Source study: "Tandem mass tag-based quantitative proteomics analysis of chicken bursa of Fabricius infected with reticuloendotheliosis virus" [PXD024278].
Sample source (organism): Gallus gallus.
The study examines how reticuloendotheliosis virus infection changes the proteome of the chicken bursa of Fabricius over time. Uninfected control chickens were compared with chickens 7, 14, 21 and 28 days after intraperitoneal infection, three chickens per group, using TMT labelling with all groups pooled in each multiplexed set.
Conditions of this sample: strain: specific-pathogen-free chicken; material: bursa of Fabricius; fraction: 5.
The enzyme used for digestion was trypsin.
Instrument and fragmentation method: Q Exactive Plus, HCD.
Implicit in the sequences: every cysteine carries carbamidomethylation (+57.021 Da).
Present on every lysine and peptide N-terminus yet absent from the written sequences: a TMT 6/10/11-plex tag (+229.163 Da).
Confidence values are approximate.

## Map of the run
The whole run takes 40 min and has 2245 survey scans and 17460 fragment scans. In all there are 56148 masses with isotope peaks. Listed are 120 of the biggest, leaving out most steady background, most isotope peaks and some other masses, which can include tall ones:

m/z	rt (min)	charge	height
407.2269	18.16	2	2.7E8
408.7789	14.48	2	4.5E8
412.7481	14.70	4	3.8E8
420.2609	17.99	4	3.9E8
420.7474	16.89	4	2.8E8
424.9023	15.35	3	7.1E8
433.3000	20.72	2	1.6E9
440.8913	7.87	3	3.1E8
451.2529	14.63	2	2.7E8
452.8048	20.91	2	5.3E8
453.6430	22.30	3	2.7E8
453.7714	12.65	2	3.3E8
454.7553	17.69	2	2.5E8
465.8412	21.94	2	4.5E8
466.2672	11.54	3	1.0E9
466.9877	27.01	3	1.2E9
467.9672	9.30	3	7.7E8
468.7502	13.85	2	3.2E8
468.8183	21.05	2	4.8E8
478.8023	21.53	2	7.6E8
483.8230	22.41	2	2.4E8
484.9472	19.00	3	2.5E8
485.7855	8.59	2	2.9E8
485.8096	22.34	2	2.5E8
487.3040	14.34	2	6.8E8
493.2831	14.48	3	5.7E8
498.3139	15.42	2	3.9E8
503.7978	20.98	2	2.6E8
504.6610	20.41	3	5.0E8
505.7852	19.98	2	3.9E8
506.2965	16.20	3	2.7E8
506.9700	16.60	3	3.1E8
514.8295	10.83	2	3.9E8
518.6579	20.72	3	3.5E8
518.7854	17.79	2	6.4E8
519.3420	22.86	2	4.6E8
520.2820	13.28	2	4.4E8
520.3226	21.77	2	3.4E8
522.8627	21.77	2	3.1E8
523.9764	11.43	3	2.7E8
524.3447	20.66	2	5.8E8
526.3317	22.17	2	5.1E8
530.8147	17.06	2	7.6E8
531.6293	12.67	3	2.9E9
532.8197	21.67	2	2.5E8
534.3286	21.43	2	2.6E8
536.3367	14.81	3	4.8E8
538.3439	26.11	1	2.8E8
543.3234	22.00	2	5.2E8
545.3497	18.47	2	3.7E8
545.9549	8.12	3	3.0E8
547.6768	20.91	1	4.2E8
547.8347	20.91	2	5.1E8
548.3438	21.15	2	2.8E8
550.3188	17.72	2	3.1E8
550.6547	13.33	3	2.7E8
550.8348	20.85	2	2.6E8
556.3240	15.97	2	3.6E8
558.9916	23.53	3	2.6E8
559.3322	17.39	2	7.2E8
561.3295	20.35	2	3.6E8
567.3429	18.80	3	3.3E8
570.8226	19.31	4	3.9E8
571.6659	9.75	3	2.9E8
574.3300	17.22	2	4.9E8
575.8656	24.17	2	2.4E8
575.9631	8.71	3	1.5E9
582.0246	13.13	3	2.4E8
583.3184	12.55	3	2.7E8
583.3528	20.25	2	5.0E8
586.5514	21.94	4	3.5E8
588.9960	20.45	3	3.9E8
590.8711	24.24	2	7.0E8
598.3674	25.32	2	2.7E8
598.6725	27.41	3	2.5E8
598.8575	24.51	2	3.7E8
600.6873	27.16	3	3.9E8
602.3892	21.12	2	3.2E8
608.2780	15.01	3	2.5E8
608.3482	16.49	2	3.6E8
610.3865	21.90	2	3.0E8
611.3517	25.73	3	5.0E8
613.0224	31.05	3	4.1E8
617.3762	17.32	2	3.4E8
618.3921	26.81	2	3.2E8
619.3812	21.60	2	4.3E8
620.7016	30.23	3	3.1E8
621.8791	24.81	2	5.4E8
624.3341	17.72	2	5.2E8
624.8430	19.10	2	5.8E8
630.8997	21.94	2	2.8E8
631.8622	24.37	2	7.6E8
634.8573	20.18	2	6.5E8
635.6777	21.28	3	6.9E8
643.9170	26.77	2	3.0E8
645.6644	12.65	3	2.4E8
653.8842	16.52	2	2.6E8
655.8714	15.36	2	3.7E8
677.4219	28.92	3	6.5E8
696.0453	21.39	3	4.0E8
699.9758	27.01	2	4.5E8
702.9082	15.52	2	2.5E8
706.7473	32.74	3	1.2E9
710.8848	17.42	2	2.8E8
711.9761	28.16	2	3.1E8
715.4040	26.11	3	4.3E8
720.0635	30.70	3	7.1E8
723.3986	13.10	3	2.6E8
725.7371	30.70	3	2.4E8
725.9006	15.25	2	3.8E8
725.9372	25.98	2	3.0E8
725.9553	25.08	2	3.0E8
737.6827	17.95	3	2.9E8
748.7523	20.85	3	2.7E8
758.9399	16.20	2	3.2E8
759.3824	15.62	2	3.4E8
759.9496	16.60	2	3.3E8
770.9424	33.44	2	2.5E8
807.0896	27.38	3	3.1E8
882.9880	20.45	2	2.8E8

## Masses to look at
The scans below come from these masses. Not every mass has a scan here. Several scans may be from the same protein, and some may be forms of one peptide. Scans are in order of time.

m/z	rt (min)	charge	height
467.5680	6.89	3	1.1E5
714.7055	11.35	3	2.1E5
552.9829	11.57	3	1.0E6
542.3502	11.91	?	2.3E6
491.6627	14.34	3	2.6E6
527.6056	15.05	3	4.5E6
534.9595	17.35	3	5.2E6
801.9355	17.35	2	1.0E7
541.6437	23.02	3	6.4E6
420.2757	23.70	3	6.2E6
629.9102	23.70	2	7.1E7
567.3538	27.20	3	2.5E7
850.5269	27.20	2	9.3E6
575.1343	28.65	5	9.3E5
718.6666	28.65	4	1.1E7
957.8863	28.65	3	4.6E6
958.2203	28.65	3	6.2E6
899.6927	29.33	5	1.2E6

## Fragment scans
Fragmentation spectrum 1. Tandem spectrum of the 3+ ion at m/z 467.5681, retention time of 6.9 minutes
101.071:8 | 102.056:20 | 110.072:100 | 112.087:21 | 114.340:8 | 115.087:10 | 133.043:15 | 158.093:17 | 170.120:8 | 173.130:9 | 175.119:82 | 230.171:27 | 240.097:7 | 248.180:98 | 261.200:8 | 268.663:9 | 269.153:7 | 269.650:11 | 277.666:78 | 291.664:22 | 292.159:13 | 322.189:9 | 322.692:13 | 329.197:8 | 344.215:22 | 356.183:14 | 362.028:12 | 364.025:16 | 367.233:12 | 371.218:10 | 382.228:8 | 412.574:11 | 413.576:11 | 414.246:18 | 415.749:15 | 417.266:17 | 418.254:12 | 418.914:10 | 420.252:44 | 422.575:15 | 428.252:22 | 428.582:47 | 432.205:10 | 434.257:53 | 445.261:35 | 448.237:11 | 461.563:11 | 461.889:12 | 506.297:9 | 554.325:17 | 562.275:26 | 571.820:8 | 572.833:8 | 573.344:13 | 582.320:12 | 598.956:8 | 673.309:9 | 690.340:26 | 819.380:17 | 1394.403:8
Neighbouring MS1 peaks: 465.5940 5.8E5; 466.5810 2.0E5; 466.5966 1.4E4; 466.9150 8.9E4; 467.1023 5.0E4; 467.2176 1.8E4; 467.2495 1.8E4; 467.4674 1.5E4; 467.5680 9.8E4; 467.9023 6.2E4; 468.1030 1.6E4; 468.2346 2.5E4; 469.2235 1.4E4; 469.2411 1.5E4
Peaks accounted for: {"101.071": "immonium Q", "102.056": "immonium E", "110.072": "immonium H", "112.087": "immonium R-NH3", "133.043": "immonium C(cam)", "158.093": "y1-NH3", "175.119": "y1", "230.171": "intact tag", "291.664": "b3^2", "344.215": "b1", "356.183": "b4^2", "417.266": "a2", "445.261": "b2", "448.237": "y3", "461.563": "prec-H2O^3", "461.889": "prec-NH3^3", "554.325": "a3", "562.275": "y4", "582.320": "b3", "673.309": "y5-NH3", "690.340": "y5", "819.380": "y6"}
Candidate peptides:
1. NTHEQNCLR | 99%

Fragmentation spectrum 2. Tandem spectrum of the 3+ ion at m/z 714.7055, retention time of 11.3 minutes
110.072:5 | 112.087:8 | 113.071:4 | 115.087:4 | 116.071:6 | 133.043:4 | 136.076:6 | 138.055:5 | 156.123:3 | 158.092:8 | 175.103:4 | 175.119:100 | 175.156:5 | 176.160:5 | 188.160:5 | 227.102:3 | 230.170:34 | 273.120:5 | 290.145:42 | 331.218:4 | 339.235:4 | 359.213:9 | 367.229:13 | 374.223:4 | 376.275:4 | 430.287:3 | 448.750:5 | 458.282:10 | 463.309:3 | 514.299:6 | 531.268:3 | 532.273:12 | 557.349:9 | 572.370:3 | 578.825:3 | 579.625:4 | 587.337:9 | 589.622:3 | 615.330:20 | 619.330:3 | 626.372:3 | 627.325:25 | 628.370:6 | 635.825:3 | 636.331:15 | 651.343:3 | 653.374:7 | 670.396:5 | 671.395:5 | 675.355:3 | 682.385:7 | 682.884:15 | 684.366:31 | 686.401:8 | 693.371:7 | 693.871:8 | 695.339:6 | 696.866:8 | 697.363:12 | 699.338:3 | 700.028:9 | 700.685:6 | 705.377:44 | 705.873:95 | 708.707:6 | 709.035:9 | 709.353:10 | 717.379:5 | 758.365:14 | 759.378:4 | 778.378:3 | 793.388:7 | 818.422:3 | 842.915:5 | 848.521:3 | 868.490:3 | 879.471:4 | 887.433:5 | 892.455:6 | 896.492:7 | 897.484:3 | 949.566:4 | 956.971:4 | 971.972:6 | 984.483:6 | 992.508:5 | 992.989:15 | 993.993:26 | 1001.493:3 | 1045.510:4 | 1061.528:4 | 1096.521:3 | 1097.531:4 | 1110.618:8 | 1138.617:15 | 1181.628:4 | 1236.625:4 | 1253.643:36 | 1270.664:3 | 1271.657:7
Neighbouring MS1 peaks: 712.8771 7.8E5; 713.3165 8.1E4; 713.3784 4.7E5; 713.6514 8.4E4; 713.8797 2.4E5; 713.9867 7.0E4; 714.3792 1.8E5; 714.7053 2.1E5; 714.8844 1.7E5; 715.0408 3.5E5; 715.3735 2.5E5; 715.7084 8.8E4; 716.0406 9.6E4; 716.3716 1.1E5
Peaks accounted for: {"112.087": "immonium R-NH3", "133.043": "immonium C(cam)", "158.092": "y1-NH3", "175.119": "y1", "230.170": "intact tag", "331.218": "a1", "359.213": "b1", "430.287": "a2", "458.282": "b2", "557.349": "b3", "572.370": "y3-NH3", "619.330": "y9^2", "708.707": "prec-H2O^3", "709.035": "prec-NH3^3", "717.379": "b4", "793.388": "y12^2", "818.422": "b5", "842.915": "y13^2", "848.521": "y6", "892.455": "y14^2", "949.566": "y7", "984.483": "b14^2"}
Candidate peptides:
1. EVVCTSCQTGTTGKR | 80%
2. something unlisted | 20%

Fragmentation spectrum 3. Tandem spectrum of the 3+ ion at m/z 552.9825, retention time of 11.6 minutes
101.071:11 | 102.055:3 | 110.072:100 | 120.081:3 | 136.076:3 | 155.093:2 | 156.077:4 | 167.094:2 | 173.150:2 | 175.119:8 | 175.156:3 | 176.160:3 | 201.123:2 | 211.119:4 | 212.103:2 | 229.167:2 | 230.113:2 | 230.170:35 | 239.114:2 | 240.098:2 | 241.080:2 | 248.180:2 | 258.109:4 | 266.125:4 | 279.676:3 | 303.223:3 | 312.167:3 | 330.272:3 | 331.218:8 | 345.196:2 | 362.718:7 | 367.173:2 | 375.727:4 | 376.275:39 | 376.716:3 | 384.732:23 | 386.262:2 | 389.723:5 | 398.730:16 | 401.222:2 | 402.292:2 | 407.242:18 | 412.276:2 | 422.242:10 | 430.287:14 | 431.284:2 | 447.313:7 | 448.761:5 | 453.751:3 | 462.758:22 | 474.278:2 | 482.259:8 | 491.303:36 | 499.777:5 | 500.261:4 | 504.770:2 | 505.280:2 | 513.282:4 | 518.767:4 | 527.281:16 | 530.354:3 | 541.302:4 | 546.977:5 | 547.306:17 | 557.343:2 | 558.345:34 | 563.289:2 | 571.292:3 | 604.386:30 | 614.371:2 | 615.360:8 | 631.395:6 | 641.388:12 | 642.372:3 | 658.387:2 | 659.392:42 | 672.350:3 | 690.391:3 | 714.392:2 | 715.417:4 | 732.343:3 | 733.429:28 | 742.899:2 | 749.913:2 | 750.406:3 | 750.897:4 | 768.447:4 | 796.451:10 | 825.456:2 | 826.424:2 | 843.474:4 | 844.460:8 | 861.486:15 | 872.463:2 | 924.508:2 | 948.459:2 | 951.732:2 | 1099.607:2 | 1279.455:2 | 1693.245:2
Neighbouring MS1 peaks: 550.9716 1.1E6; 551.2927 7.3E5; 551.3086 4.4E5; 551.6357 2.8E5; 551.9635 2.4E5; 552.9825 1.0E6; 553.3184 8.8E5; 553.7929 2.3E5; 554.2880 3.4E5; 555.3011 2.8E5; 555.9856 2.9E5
Peaks accounted for: {"101.071": "immonium Q", "102.055": "immonium E", "110.072": "immonium H", "211.119": "internal TH-CO", "212.103": "internal QT-H2O", "230.113": "internal QT", "230.170": "intact tag", "239.114": "internal TH", "240.098": "internal QE-H2O", "258.109": "internal QE", "266.125": "internal HQ", "303.223": "a1", "331.218": "b1", "367.173": "internal QTH", "376.275": "y1", "389.723": "b5-H2O^2", "398.730": "b5^2", "402.292": "a2", "412.276": "b2-H2O", "422.242": "y5-H2O^2", "430.287": "b2", "453.751": "b6-H2O^2", "462.758": "b6^2", "474.278": "y2-NH3", "491.303": "y2", "499.777": "y6^2", "518.767": "b7-NH3^2", "527.281": "b7^2", "530.354": "a3", "546.977": "prec-H2O^3", "547.306": "prec-NH3^3", "558.345": "b3", "604.386": "y3", "631.395": "a4", "641.388": "b4-H2O", "642.372": "b4-NH3", "659.392": "b4", "715.417": "y4-H2O", "733.429": "y4", "796.451": "b5", "843.474": "y5-H2O", "844.460": "y5-NH3", "861.486": "y5", "924.508": "b6"}
Candidate peptides:
1. TVQTHQEIDK | 99%

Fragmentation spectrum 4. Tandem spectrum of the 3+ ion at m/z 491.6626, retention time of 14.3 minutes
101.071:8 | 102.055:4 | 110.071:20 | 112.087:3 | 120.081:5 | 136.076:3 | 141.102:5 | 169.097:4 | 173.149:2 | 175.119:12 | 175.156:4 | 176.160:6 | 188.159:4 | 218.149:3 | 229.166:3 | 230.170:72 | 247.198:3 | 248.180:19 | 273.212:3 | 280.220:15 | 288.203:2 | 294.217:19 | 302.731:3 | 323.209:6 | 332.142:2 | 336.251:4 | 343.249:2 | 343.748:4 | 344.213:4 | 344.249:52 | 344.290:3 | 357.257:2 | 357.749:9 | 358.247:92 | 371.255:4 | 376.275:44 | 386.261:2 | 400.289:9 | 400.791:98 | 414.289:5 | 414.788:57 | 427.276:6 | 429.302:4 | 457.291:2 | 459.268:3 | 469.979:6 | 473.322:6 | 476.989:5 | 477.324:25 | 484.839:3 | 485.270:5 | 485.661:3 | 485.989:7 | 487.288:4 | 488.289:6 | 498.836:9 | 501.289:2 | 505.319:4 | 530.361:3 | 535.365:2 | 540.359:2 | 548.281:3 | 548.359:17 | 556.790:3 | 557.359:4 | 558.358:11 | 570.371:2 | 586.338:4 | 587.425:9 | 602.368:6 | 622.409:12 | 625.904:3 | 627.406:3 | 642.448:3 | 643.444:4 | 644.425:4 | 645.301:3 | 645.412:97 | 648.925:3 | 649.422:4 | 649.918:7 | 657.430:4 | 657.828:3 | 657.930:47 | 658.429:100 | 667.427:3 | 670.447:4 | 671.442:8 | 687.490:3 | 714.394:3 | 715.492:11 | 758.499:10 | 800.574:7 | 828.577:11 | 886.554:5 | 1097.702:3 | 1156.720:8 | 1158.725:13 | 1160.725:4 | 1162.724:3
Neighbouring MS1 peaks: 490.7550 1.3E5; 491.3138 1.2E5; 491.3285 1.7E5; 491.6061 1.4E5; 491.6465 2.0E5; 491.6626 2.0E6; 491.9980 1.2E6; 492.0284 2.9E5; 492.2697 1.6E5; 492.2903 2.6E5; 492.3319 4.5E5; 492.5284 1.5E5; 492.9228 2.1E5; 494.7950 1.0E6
Peaks accounted for: {"101.071": "immonium Q", "230.170": "intact tag", "294.217": "b1^2", "323.209": "y4^2", "358.247": "b2^2", "376.275": "y1", "414.788": "b3^2", "477.324": "y2", "485.661": "prec-H2O^3", "485.989": "prec-NH3^3", "498.836": "b5^2", "540.359": "b6-H2O^2", "548.359": "y3", "587.425": "b1", "627.406": "y4-H2O", "645.412": "y4", "687.490": "a2", "715.492": "b2", "758.499": "y5", "800.574": "a3", "828.577": "b3", "886.554": "y6", "1097.702": "b6"}
Candidate peptides:
1. KQLPATK | 99%

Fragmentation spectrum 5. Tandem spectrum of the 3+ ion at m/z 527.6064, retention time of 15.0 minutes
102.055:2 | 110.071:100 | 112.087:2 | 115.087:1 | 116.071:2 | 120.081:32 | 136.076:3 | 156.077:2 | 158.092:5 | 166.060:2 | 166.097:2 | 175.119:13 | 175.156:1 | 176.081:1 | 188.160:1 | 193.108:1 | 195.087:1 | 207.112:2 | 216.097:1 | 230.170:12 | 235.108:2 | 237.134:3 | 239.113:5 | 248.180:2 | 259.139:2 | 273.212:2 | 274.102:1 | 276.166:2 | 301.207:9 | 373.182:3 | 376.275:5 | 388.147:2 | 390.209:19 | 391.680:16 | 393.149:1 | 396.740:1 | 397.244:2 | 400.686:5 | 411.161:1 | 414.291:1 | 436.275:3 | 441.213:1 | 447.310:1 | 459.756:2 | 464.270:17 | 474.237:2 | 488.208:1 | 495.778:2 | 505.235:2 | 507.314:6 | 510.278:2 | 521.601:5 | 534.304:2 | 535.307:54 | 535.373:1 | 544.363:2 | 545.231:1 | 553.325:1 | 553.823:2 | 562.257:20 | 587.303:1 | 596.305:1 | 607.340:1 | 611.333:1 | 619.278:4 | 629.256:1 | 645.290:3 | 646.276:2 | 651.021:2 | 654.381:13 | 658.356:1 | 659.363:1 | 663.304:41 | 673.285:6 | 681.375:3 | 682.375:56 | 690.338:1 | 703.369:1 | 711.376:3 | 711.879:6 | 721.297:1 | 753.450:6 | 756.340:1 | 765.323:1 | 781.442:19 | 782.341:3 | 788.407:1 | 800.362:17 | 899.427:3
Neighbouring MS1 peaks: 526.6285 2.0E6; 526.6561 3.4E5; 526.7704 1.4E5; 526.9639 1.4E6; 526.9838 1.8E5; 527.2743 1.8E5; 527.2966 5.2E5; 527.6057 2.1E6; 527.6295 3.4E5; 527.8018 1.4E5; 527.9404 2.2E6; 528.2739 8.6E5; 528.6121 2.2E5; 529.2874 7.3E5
Peaks accounted for: {"110.071": "immonium H", "112.087": "immonium R-NH3", "120.081": "immonium F", "136.076": "immonium Y", "158.092": "y1-NH3", "175.119": "y1", "207.112": "internal YA-CO", "216.097": "internal NT", "230.170": "intact tag", "235.108": "internal YA", "237.134": "internal VH", "239.113": "internal HT", "259.139": "y2-NH3", "273.212": "a1", "274.102": "internal TGD", "276.166": "y2", "301.207": "b1", "373.182": "y3-NH3", "388.147": "internal TGDN", "390.209": "y3", "391.680": "y7-H2O^2", "400.686": "y7^2", "411.161": "internal HTGD", "436.275": "a2", "441.213": "y8-H2O^2", "459.756": "b6^2", "464.270": "b2", "488.208": "y4-NH3", "505.235": "y4", "507.314": "a3", "510.278": "b7^2", "521.601": "prec-H2O^3", "535.307": "b3", "545.231": "y5-NH3", "562.257": "y5", "596.305": "b9^2", "645.290": "y6-H2O", "646.276": "y6-NH3", "654.381": "a4", "663.304": "y6", "682.375": "b4", "753.450": "a5", "781.442": "b5", "800.362": "y7", "899.427": "y8"}
Candidate peptides:
1. AYAFVHTGDNTR | 99%

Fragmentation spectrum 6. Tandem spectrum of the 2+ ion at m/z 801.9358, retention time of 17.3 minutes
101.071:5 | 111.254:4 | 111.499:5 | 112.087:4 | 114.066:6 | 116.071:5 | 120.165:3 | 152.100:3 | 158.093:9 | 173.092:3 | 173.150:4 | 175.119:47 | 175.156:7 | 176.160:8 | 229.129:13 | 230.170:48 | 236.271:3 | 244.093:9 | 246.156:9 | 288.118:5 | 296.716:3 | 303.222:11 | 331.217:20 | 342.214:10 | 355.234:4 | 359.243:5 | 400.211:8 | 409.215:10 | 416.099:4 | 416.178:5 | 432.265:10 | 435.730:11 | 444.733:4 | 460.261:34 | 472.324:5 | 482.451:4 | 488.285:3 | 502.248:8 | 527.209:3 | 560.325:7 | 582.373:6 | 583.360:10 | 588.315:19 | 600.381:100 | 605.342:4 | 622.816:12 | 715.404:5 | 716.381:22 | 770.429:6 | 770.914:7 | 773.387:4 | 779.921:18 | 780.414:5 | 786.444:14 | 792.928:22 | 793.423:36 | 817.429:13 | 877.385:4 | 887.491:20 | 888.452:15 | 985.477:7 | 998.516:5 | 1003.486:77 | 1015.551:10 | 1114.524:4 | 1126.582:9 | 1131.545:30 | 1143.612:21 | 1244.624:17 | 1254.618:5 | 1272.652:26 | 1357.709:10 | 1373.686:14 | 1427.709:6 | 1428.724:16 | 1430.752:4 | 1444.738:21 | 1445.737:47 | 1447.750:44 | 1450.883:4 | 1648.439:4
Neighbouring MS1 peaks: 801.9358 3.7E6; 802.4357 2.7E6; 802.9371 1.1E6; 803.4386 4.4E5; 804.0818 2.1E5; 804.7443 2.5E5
Peaks accounted for: {"101.071": "immonium Q", "112.087": "immonium R-NH3", "158.093": "y1-NH3", "173.092": "internal TA", "175.119": "y1", "229.129": "y2-NH3", "230.170": "intact tag", "244.093": "internal DQ", "246.156": "y2", "288.118": "internal TAD", "303.222": "a1", "331.217": "b1", "342.214": "y3-NH3", "355.234": "internal QLL", "359.243": "y3", "416.178": "internal QTAD", "432.265": "a2", "435.730": "y8-NH3^2", "460.261": "b2", "472.324": "y4", "560.325": "a3", "583.360": "y5-NH3", "588.315": "b3", "600.381": "y5", "715.404": "y6", "716.381": "b4", "786.444": "y7", "792.928": "prec-H2O^2", "793.423": "prec-NH3^2", "817.429": "b5", "887.491": "y8", "888.452": "b6", "985.477": "b7-H2O", "998.516": "y9-NH3", "1003.486": "b7", "1015.551": "y9", "1114.524": "b8-NH3", "1126.582": "y10-NH3", "1131.545": "b8", "1143.612": "y10", "1244.624": "b9", "1272.652": "y11", "1357.709": "b10"}
Candidate peptides:
1. TEQQTADQLLAR | 99%

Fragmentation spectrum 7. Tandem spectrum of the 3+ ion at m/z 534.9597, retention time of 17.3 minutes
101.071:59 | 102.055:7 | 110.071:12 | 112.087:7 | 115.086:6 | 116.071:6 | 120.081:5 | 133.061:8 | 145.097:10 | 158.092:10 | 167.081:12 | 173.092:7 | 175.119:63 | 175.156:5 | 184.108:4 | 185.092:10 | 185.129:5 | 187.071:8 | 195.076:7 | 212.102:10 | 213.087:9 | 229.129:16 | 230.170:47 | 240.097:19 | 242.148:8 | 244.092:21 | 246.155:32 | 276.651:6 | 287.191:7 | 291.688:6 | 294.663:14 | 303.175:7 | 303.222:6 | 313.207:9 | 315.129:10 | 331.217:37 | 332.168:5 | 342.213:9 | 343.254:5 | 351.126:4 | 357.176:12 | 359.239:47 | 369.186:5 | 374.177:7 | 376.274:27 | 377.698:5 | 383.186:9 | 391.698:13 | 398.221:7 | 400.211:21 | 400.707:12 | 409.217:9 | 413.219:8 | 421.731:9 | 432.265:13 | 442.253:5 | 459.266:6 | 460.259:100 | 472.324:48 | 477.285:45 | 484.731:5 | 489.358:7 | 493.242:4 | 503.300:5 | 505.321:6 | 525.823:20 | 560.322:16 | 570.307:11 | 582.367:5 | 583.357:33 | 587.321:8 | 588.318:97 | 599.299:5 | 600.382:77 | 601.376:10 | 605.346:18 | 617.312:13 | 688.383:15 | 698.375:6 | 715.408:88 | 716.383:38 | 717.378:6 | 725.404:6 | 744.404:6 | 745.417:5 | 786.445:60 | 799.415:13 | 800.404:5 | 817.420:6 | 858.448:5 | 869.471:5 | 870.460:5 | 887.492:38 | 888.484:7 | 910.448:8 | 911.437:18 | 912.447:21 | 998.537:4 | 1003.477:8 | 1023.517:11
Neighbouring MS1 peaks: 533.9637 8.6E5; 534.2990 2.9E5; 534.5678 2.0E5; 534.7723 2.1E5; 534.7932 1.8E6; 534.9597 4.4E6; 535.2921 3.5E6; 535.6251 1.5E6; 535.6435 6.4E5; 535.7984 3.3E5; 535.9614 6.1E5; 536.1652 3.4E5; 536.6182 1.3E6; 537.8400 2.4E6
The same neutral mass as scan 6, in a different charge state and at about the same time. Recurring here: scan 6's y1, y2, y3, y4, y5, y6, y7 and y8.
Peaks accounted for: {"101.071": "immonium Q", "102.055": "immonium E", "112.087": "immonium R-NH3", "145.097": "internal TA-CO", "158.092": "y1-NH3", "173.092": "internal TA", "175.119": "y1", "185.129": "internal LA", "187.071": "internal AD", "229.129": "y2-NH3", "230.170": "intact tag", "242.148": "internal QL", "244.092": "internal DQ", "246.155": "y2", "303.222": "a1", "315.129": "internal ADQ", "331.217": "b1", "342.213": "y3-NH3", "357.176": "internal DQL", "359.239": "y3", "432.265": "a2", "442.253": "b2-H2O", "460.259": "b2", "472.324": "y4", "560.322": "a3", "570.307": "b3-H2O", "583.357": "y5-NH3", "588.318": "b3", "600.382": "y5", "715.408": "y6", "786.445": "y7", "799.415": "b5-H2O", "800.404": "b5-NH3", "817.420": "b5", "887.492": "y8"}
Candidate peptides:
1. TEQQTADQLLAR | 99%

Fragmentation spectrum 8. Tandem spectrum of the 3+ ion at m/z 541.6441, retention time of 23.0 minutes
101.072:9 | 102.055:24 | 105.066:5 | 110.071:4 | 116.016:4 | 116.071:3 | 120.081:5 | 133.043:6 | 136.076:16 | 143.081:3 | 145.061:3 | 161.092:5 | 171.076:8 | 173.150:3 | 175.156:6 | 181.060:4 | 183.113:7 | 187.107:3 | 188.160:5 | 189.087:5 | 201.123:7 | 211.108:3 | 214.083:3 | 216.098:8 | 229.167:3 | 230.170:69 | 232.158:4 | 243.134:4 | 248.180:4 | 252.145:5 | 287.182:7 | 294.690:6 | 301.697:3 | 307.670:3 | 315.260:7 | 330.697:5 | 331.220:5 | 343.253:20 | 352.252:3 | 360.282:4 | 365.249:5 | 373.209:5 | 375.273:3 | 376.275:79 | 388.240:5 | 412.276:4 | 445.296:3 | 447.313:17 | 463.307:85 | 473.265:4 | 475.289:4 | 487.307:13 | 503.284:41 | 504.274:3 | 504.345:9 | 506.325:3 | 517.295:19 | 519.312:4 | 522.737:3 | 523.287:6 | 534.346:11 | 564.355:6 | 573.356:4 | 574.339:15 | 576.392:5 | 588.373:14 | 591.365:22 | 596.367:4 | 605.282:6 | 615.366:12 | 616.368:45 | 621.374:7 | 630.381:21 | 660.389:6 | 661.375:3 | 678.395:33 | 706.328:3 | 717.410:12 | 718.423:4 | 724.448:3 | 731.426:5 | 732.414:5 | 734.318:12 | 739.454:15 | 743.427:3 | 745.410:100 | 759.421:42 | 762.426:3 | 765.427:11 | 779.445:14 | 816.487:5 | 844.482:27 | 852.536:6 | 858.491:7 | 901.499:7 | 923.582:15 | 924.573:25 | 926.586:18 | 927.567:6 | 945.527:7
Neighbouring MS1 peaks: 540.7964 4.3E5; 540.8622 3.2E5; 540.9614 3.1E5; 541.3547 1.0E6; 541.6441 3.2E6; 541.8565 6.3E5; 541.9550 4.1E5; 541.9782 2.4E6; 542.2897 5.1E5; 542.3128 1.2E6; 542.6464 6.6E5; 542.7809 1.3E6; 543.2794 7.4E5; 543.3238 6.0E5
Peaks accounted for: {"101.072": "immonium Q", "102.055": "immonium E", "133.043": "immonium C(cam)", "161.092": "internal TS-CO", "171.076": "internal TS-H2O", "183.113": "internal VT-H2O", "189.087": "internal TS", "201.123": "internal VT", "216.098": "internal SQ", "230.170": "intact tag", "232.158": "y2^2", "243.134": "internal IE", "287.182": "y3-H2O^2", "315.260": "a1", "330.697": "y4-H2O^2", "343.253": "b1", "376.275": "y1", "445.296": "y2-H2O", "463.307": "y2", "475.289": "a2", "503.284": "b2", "573.356": "y3-H2O", "574.339": "y3-NH3", "588.373": "a3", "591.365": "y3", "616.368": "b3", "660.389": "y4-H2O", "661.375": "y4-NH3", "678.395": "y4", "717.410": "a4", "745.410": "b4", "762.426": "y5-NH3", "779.445": "y5", "816.487": "a5", "844.482": "b5", "945.527": "b6"}
Candidate peptides:
1. LCIEVTSQSK | 99%

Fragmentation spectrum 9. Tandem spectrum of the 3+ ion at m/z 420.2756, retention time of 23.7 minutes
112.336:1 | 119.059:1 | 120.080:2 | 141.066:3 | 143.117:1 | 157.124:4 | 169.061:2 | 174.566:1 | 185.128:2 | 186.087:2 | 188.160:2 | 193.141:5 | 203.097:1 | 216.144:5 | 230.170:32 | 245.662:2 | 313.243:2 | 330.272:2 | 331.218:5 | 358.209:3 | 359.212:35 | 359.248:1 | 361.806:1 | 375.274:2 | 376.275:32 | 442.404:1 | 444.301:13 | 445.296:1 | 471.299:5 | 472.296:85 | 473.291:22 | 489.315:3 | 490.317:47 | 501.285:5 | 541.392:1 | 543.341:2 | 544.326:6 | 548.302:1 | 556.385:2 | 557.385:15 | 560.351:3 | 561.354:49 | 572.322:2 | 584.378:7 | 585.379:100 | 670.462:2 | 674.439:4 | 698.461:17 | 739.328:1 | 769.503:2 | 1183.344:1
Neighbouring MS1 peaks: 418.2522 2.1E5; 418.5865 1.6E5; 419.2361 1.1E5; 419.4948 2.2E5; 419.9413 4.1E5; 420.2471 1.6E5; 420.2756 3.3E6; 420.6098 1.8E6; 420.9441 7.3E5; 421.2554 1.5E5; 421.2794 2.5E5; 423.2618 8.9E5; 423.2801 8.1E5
Peaks accounted for: {"185.128": "internal IA", "186.087": "internal AN", "230.170": "intact tag", "245.662": "y2^2", "331.218": "a1", "359.212": "b1", "359.248": "y1-NH3", "376.275": "y1", "444.301": "a2", "472.296": "b2", "473.291": "y2-NH3", "490.317": "y2", "543.341": "y3-H2O", "544.326": "y3-NH3", "557.385": "a3", "561.354": "y3", "585.379": "b3", "674.439": "y4", "698.461": "b4", "769.503": "b5"}
Candidate peptides:
1. ELLIANK | 50%
2. EILLANK | 50%
The sequence fits with Ile and with Leu.

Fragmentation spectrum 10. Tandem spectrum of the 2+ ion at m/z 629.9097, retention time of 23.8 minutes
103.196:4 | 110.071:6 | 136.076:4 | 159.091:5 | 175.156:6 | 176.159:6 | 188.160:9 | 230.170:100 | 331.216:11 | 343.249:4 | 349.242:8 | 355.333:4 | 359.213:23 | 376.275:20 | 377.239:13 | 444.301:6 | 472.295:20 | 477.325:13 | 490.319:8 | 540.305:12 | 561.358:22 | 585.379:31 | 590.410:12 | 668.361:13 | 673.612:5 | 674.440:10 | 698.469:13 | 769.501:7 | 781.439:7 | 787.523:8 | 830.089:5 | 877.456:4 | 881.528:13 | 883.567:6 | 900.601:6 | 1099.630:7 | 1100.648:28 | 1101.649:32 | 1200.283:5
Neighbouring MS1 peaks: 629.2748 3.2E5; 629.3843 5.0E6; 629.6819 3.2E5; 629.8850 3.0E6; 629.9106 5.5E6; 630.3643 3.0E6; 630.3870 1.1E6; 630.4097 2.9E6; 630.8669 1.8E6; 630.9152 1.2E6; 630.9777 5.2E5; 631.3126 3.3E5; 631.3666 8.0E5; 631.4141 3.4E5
Peaks accounted for: {"230.170": "intact tag", "331.216": "a1", "359.213": "b1", "376.275": "y1", "444.301": "a2", "472.295": "b2", "490.319": "y2", "561.358": "y3", "585.379": "b3", "674.440": "y4", "698.469": "b4", "769.501": "b5", "787.523": "y5", "900.601": "y6"}
Candidate peptides:
1. ELLIANK | 50%
2. EILLANK | 50%
The sequence fits with Ile and with Leu.

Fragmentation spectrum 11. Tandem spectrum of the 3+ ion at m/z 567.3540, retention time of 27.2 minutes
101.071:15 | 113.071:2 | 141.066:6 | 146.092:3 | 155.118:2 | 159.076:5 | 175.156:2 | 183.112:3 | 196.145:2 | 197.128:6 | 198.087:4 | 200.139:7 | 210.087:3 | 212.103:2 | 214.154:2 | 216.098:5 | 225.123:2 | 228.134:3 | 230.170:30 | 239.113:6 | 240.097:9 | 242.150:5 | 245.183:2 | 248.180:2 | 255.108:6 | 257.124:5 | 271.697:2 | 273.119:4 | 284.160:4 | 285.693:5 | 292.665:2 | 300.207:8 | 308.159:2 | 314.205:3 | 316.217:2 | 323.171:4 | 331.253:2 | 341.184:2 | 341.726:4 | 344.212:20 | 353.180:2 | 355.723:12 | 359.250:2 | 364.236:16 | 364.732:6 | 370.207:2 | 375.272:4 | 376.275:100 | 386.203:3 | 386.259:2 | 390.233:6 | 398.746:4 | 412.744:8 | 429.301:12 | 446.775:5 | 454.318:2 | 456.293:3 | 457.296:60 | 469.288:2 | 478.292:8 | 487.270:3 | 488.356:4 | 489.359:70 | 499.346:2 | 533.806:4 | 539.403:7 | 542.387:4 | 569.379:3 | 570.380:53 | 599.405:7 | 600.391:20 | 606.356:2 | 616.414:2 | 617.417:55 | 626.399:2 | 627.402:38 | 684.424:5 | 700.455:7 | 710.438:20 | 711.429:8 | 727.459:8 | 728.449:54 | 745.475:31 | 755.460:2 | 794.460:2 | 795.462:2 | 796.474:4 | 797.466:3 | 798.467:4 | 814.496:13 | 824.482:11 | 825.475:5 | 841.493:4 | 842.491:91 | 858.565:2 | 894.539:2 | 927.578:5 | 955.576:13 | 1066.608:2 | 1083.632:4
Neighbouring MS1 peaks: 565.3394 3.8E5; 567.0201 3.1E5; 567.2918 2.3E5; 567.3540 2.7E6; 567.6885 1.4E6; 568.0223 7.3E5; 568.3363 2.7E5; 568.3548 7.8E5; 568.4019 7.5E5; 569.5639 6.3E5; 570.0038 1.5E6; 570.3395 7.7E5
Peaks accounted for: {"101.071": "immonium Q", "141.066": "internal GT-H2O", "159.076": "internal GT", "198.087": "internal TN-H2O", "200.139": "internal NI-CO", "214.154": "internal IQ-CO", "216.098": "internal TN", "228.134": "internal NI", "230.170": "intact tag", "242.150": "internal IQ", "245.183": "y2^2", "255.108": "internal GTN-H2O", "257.124": "internal QQ", "273.119": "internal GTN", "316.217": "a1", "344.212": "b1", "359.250": "y1-NH3", "364.732": "y4-NH3^2", "370.207": "internal IQQ", "376.275": "y1", "386.203": "internal LGTN", "429.301": "a2", "457.296": "b2", "478.292": "y6-NH3^2", "489.359": "y2", "542.387": "a3", "570.380": "b3", "599.405": "y3-H2O", "600.391": "y3-NH3", "617.417": "y3", "627.402": "b4", "700.455": "a5", "710.438": "b5-H2O", "711.429": "b5-NH3", "728.449": "b5", "745.475": "y4", "814.496": "a6", "824.482": "b6-H2O", "842.491": "b6", "858.565": "y5", "927.578": "a7", "955.576": "b7", "1066.608": "b8-NH3", "1083.632": "b8"}
Candidate peptides:
1. NLLGTNIQQLK | 99%

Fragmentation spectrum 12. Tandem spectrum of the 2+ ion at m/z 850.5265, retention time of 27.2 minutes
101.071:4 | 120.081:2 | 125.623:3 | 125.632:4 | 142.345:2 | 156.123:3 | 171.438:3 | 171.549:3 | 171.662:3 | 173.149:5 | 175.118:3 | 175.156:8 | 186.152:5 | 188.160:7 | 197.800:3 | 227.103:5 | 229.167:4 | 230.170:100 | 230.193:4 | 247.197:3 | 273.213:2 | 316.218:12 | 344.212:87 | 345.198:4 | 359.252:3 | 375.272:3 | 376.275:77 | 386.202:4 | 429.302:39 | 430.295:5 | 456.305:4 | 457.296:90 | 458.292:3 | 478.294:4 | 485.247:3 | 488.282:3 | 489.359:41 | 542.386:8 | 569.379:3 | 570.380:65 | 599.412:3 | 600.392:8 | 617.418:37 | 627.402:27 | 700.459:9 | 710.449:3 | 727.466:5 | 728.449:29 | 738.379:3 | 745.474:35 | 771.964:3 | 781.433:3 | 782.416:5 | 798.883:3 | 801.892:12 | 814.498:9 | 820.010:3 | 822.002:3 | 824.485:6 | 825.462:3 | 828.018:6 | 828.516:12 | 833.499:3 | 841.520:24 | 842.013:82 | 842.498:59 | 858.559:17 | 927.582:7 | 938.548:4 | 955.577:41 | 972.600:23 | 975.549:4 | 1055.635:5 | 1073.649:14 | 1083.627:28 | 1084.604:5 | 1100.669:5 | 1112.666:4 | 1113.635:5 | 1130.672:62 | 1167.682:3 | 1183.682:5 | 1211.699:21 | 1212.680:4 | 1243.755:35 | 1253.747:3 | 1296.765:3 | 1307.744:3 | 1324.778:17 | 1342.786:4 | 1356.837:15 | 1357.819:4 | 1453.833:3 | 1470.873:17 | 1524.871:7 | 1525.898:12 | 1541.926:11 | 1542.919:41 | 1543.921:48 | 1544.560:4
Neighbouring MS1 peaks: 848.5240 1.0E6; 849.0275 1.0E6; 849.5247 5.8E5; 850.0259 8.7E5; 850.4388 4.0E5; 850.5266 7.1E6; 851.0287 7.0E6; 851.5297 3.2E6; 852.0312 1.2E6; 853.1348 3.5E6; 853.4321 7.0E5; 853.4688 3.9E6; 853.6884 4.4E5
The same neutral mass as scan 11, at another charge and at about the same time. The peaks in common include that scan's b6, b7, b8, y1, y2, y3, y4 and y5.
Peaks accounted for: {"101.071": "immonium Q", "230.170": "intact tag", "316.218": "a1", "344.212": "b1", "359.252": "y1-NH3", "376.275": "y1", "386.202": "internal LGTN", "429.302": "a2", "457.296": "b2", "478.294": "y6-NH3^2", "489.359": "y2", "542.386": "a3", "570.380": "b3", "600.392": "y3-NH3", "617.418": "y3", "627.402": "b4", "700.459": "a5", "727.466": "y4-H2O", "728.449": "b5", "745.474": "y4", "814.498": "a6", "824.485": "b6-H2O", "825.462": "b6-NH3", "841.520": "prec-H2O^2", "842.013": "prec-NH3^2", "842.498": "b6", "858.559": "y5", "927.582": "a7", "938.548": "b7-NH3", "955.577": "b7", "972.600": "y6", "1055.635": "y7-H2O", "1073.649": "y7", "1083.627": "b8", "1112.666": "y8-H2O", "1113.635": "y8-NH3", "1130.672": "y8", "1211.699": "b9", "1243.755": "y9", "1307.744": "b10-NH3", "1324.778": "b10", "1356.837": "y10"}
Candidate peptides:
1. NLLGTNIQQLK | 99%

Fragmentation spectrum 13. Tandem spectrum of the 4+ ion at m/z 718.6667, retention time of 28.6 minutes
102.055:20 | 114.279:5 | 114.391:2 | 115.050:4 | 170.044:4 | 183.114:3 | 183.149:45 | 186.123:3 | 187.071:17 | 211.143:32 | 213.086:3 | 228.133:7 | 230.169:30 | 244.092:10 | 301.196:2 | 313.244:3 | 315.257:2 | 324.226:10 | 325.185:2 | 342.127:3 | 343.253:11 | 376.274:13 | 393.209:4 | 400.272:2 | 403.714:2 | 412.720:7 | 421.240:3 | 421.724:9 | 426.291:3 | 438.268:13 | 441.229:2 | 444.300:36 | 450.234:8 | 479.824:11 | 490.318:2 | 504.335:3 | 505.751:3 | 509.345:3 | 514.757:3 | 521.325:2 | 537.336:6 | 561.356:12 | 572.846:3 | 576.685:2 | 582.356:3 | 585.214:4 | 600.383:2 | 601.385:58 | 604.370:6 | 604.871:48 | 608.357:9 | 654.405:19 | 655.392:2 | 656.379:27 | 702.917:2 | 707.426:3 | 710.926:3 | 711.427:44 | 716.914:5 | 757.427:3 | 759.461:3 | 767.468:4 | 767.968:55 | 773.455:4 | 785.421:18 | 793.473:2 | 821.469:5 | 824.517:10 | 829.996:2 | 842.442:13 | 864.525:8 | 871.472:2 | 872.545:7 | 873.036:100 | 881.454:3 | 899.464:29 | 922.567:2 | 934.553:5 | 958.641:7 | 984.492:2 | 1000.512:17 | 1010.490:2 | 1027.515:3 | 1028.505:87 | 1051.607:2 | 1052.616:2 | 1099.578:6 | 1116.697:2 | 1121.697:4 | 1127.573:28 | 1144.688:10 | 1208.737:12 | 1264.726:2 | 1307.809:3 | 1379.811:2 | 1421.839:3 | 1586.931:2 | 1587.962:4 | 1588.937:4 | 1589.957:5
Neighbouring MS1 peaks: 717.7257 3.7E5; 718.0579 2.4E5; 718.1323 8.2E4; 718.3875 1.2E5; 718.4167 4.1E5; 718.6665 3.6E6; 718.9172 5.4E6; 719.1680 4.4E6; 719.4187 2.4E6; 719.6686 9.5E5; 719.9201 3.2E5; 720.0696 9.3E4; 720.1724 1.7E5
Peaks accounted for: {"102.055": "immonium E", "115.050": "internal GG", "183.149": "internal PI-CO", "187.071": "internal EG", "211.143": "internal PI", "213.086": "internal PD", "228.133": "internal LN", "230.169": "intact tag", "244.092": "internal EGG", "301.196": "y3^2", "315.257": "a1", "324.226": "internal PIL", "342.127": "internal PDE", "343.253": "b1", "376.274": "y1", "426.291": "b2-H2O", "438.268": "internal PILN", "444.300": "b2", "479.824": "y4^2", "504.335": "y2", "521.325": "internal YK", "537.336": "internal PILNV", "561.356": "y5^2", "582.356": "y11^3", "585.214": "internal PDEGGE", "601.385": "y3", "604.871": "y6^2", "608.357": "internal SYK", "654.405": "y7^2", "656.379": "b4", "702.917": "y8-NH3^2", "707.426": "internal VSYK", "711.427": "y8^2", "757.427": "a5", "759.461": "y9-NH3^2", "767.968": "y9^2", "785.421": "b5", "824.517": "y10^2", "842.442": "b6", "864.525": "y11-NH3^2", "871.472": "a7", "873.036": "y11^2", "881.454": "b7-H2O", "899.464": "b7", "922.567": "y12^2", "958.641": "y4", "1000.512": "a8", "1010.490": "b8-H2O", "1028.505": "b8", "1099.578": "a9", "1121.697": "y5", "1127.573": "b9", "1208.737": "y6", "1307.809": "y7", "1421.839": "y8"}
Candidate peptides:
1. LTPDEGGEVPILNVSYKPQK | 99%

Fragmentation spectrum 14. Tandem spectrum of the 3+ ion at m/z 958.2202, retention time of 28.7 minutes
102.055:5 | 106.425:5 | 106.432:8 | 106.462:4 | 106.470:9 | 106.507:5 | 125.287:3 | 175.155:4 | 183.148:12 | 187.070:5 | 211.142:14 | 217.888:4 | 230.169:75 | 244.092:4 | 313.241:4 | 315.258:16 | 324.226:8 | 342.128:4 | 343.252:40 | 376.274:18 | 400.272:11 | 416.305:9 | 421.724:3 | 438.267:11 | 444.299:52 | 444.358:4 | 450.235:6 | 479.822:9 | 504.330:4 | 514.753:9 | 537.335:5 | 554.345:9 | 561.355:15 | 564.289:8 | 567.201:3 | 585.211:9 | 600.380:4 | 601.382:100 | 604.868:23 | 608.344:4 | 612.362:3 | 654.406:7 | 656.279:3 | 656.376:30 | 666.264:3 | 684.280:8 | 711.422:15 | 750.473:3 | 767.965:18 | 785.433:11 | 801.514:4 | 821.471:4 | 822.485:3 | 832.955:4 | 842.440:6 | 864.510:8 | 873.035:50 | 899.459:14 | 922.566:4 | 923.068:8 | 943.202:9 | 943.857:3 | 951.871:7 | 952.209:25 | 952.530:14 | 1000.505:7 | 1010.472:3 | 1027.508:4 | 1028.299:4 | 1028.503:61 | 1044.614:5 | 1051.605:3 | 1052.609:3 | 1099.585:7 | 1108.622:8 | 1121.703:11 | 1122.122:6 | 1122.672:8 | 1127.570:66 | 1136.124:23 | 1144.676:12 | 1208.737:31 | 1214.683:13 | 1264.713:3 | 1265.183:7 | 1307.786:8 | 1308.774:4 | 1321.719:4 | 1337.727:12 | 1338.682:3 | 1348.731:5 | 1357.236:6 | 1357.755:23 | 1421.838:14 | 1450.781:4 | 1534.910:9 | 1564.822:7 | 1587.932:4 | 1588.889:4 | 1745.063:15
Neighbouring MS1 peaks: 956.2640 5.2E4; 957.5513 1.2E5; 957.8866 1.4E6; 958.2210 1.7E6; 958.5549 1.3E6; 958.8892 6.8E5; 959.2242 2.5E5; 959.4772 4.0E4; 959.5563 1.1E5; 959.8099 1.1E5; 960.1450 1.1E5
Peaks accounted for: {"102.055": "immonium E", "183.148": "internal PI-CO", "187.070": "internal EG", "211.142": "internal PI", "230.169": "intact tag", "244.092": "internal EGG", "315.258": "a1", "324.226": "internal PIL", "342.128": "internal PDE", "343.252": "b1", "376.274": "y1", "416.305": "a2", "438.267": "internal PILN", "444.299": "b2", "479.822": "y4^2", "504.330": "y2", "537.335": "internal PILNV", "561.355": "y5^2", "585.211": "internal PDEGGE", "601.382": "y3", "604.868": "y6^2", "654.406": "y7^2", "656.376": "b4", "711.422": "y8^2", "767.965": "y9^2", "842.440": "b6", "864.510": "y11-NH3^2", "873.035": "y11^2", "899.459": "b7", "922.566": "y12^2", "923.068": "y12^2 iso1", "951.871": "prec-H2O^3", "952.209": "prec-NH3^3", "1000.505": "a8", "1028.503": "b8", "1108.622": "y16^2", "1121.703": "y5", "1127.570": "b9", "1136.124": "b17^2", "1208.737": "y6", "1214.683": "y18^2", "1265.183": "y19^2", "1307.786": "y7", "1421.838": "y8", "1450.781": "b12", "1534.910": "y9", "1564.822": "b13", "1745.063": "y11"}
Candidate peptides:
1. LTPDEGGEVPILNVSYKPQK at M+1 | 99%

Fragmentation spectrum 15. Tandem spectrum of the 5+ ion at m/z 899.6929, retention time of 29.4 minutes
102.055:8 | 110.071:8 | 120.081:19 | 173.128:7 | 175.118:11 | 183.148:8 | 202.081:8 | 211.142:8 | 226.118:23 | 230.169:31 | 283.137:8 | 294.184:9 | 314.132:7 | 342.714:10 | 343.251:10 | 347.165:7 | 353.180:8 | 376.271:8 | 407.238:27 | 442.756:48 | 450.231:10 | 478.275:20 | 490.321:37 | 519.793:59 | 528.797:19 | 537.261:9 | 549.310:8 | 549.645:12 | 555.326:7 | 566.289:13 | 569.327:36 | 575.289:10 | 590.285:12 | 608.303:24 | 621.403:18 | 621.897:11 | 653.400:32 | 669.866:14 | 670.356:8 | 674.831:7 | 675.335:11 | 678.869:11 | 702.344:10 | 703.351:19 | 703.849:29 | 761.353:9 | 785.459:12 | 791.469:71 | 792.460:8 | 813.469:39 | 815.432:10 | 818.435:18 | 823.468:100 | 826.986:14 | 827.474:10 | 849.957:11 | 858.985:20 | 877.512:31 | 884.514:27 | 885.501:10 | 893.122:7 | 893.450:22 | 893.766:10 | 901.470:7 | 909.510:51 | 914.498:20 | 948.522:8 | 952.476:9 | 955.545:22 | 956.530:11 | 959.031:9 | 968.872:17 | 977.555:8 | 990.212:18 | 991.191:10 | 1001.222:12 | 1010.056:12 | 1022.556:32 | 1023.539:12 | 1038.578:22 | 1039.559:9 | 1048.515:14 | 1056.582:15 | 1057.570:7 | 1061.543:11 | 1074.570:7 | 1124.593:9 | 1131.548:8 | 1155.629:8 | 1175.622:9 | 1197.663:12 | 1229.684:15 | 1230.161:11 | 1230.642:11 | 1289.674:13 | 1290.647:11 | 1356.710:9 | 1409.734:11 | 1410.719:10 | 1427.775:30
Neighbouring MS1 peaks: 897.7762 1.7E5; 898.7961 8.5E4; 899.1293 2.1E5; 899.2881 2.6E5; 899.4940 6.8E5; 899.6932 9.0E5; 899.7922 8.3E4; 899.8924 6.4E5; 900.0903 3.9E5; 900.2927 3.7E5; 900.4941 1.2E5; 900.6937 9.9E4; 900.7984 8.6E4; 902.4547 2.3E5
Peaks accounted for: {"102.055": "immonium E", "120.081": "immonium F", "230.169": "intact tag", "343.251": "b1", "353.180": "internal SAPP", "376.271": "y1", "450.231": "internal PPPSA", "490.321": "b2", "537.261": "internal PPPSAS", "549.310": "y10^3", "549.645": "y10^3 iso1", "621.403": "y7-CH4SO^2", "653.400": "y7^2", "791.469": "y10-CH4SO^2", "813.469": "b5", "823.468": "y10^2", "826.986": "y11-CH4SO^2", "858.985": "y11^2", "877.512": "y12-CH4SO^2", "884.514": "b6", "909.510": "y12^2", "948.522": "y6", "955.545": "b7", "959.031": "y13^2", "990.212": "y24^3", "1022.556": "y25^3", "1038.578": "b8-H2O", "1056.582": "b8", "1229.684": "y18^2", "1356.710": "b11", "1410.719": "b12-NH3", "1427.775": "b12"}
Candidate peptides:
1. IFPPEAATVNSAPPPSASAPLTETVTAPQDKPLTNM(ox)K at M+2 | 85%
2. something unlisted | 15%

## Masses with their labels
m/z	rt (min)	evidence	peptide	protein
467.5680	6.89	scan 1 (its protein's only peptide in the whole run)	NTHEQNCLR	RNF168 (rests on one peptide)
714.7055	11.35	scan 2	EVVCTSCQTGTTGKR (uncertain)	LAMC1, if the peptide is right
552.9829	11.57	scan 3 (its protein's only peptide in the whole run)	TVQTHQEIDK	DKK3 (rests on one peptide)
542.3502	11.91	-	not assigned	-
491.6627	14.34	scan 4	KQLPATK	PARP1
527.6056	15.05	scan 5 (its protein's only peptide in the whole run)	AYAFVHTGDNTR	ANAPC7 (rests on one peptide)
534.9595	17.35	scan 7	TEQQTADQLLAR	LAMC1
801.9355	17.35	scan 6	TEQQTADQLLAR	LAMC1
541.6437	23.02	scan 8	LCIEVTSQSK	RLI
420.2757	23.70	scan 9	ELLIANK (I or L uncertain)	PARP1
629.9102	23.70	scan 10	ELLIANK (I or L uncertain)	PARP1
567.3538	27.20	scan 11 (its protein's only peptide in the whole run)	NLLGTNIQQLK	MSLNL (rests on one peptide)
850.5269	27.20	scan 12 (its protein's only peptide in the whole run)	NLLGTNIQQLK	MSLNL (rests on one peptide)
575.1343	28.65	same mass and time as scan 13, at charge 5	LTPDEGGEVPILNVSYKPQK	RLI
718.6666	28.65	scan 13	LTPDEGGEVPILNVSYKPQK	RLI
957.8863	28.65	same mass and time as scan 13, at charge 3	LTPDEGGEVPILNVSYKPQK	RLI
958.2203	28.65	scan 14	LTPDEGGEVPILNVSYKPQK at M+1	RLI
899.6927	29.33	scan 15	IFPPEAATVNSAPPPSASAPLTETVTAPQDKPLTNM(ox)K at M+2	a variant or close relative of PARP1

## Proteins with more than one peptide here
- Scans 4, 9, 10 and 15: 3 peptides of Poly [ADP-ribose] polymerase 1 (PARP1, P26446) or of its close relatives.
- Scans 8, 13 and 14: 2 peptides of ATP-binding cassette sub-family E member 1 (RLI, Q2PBA1). These scans cover residues 37-46 and 396-415 of its 599 residues.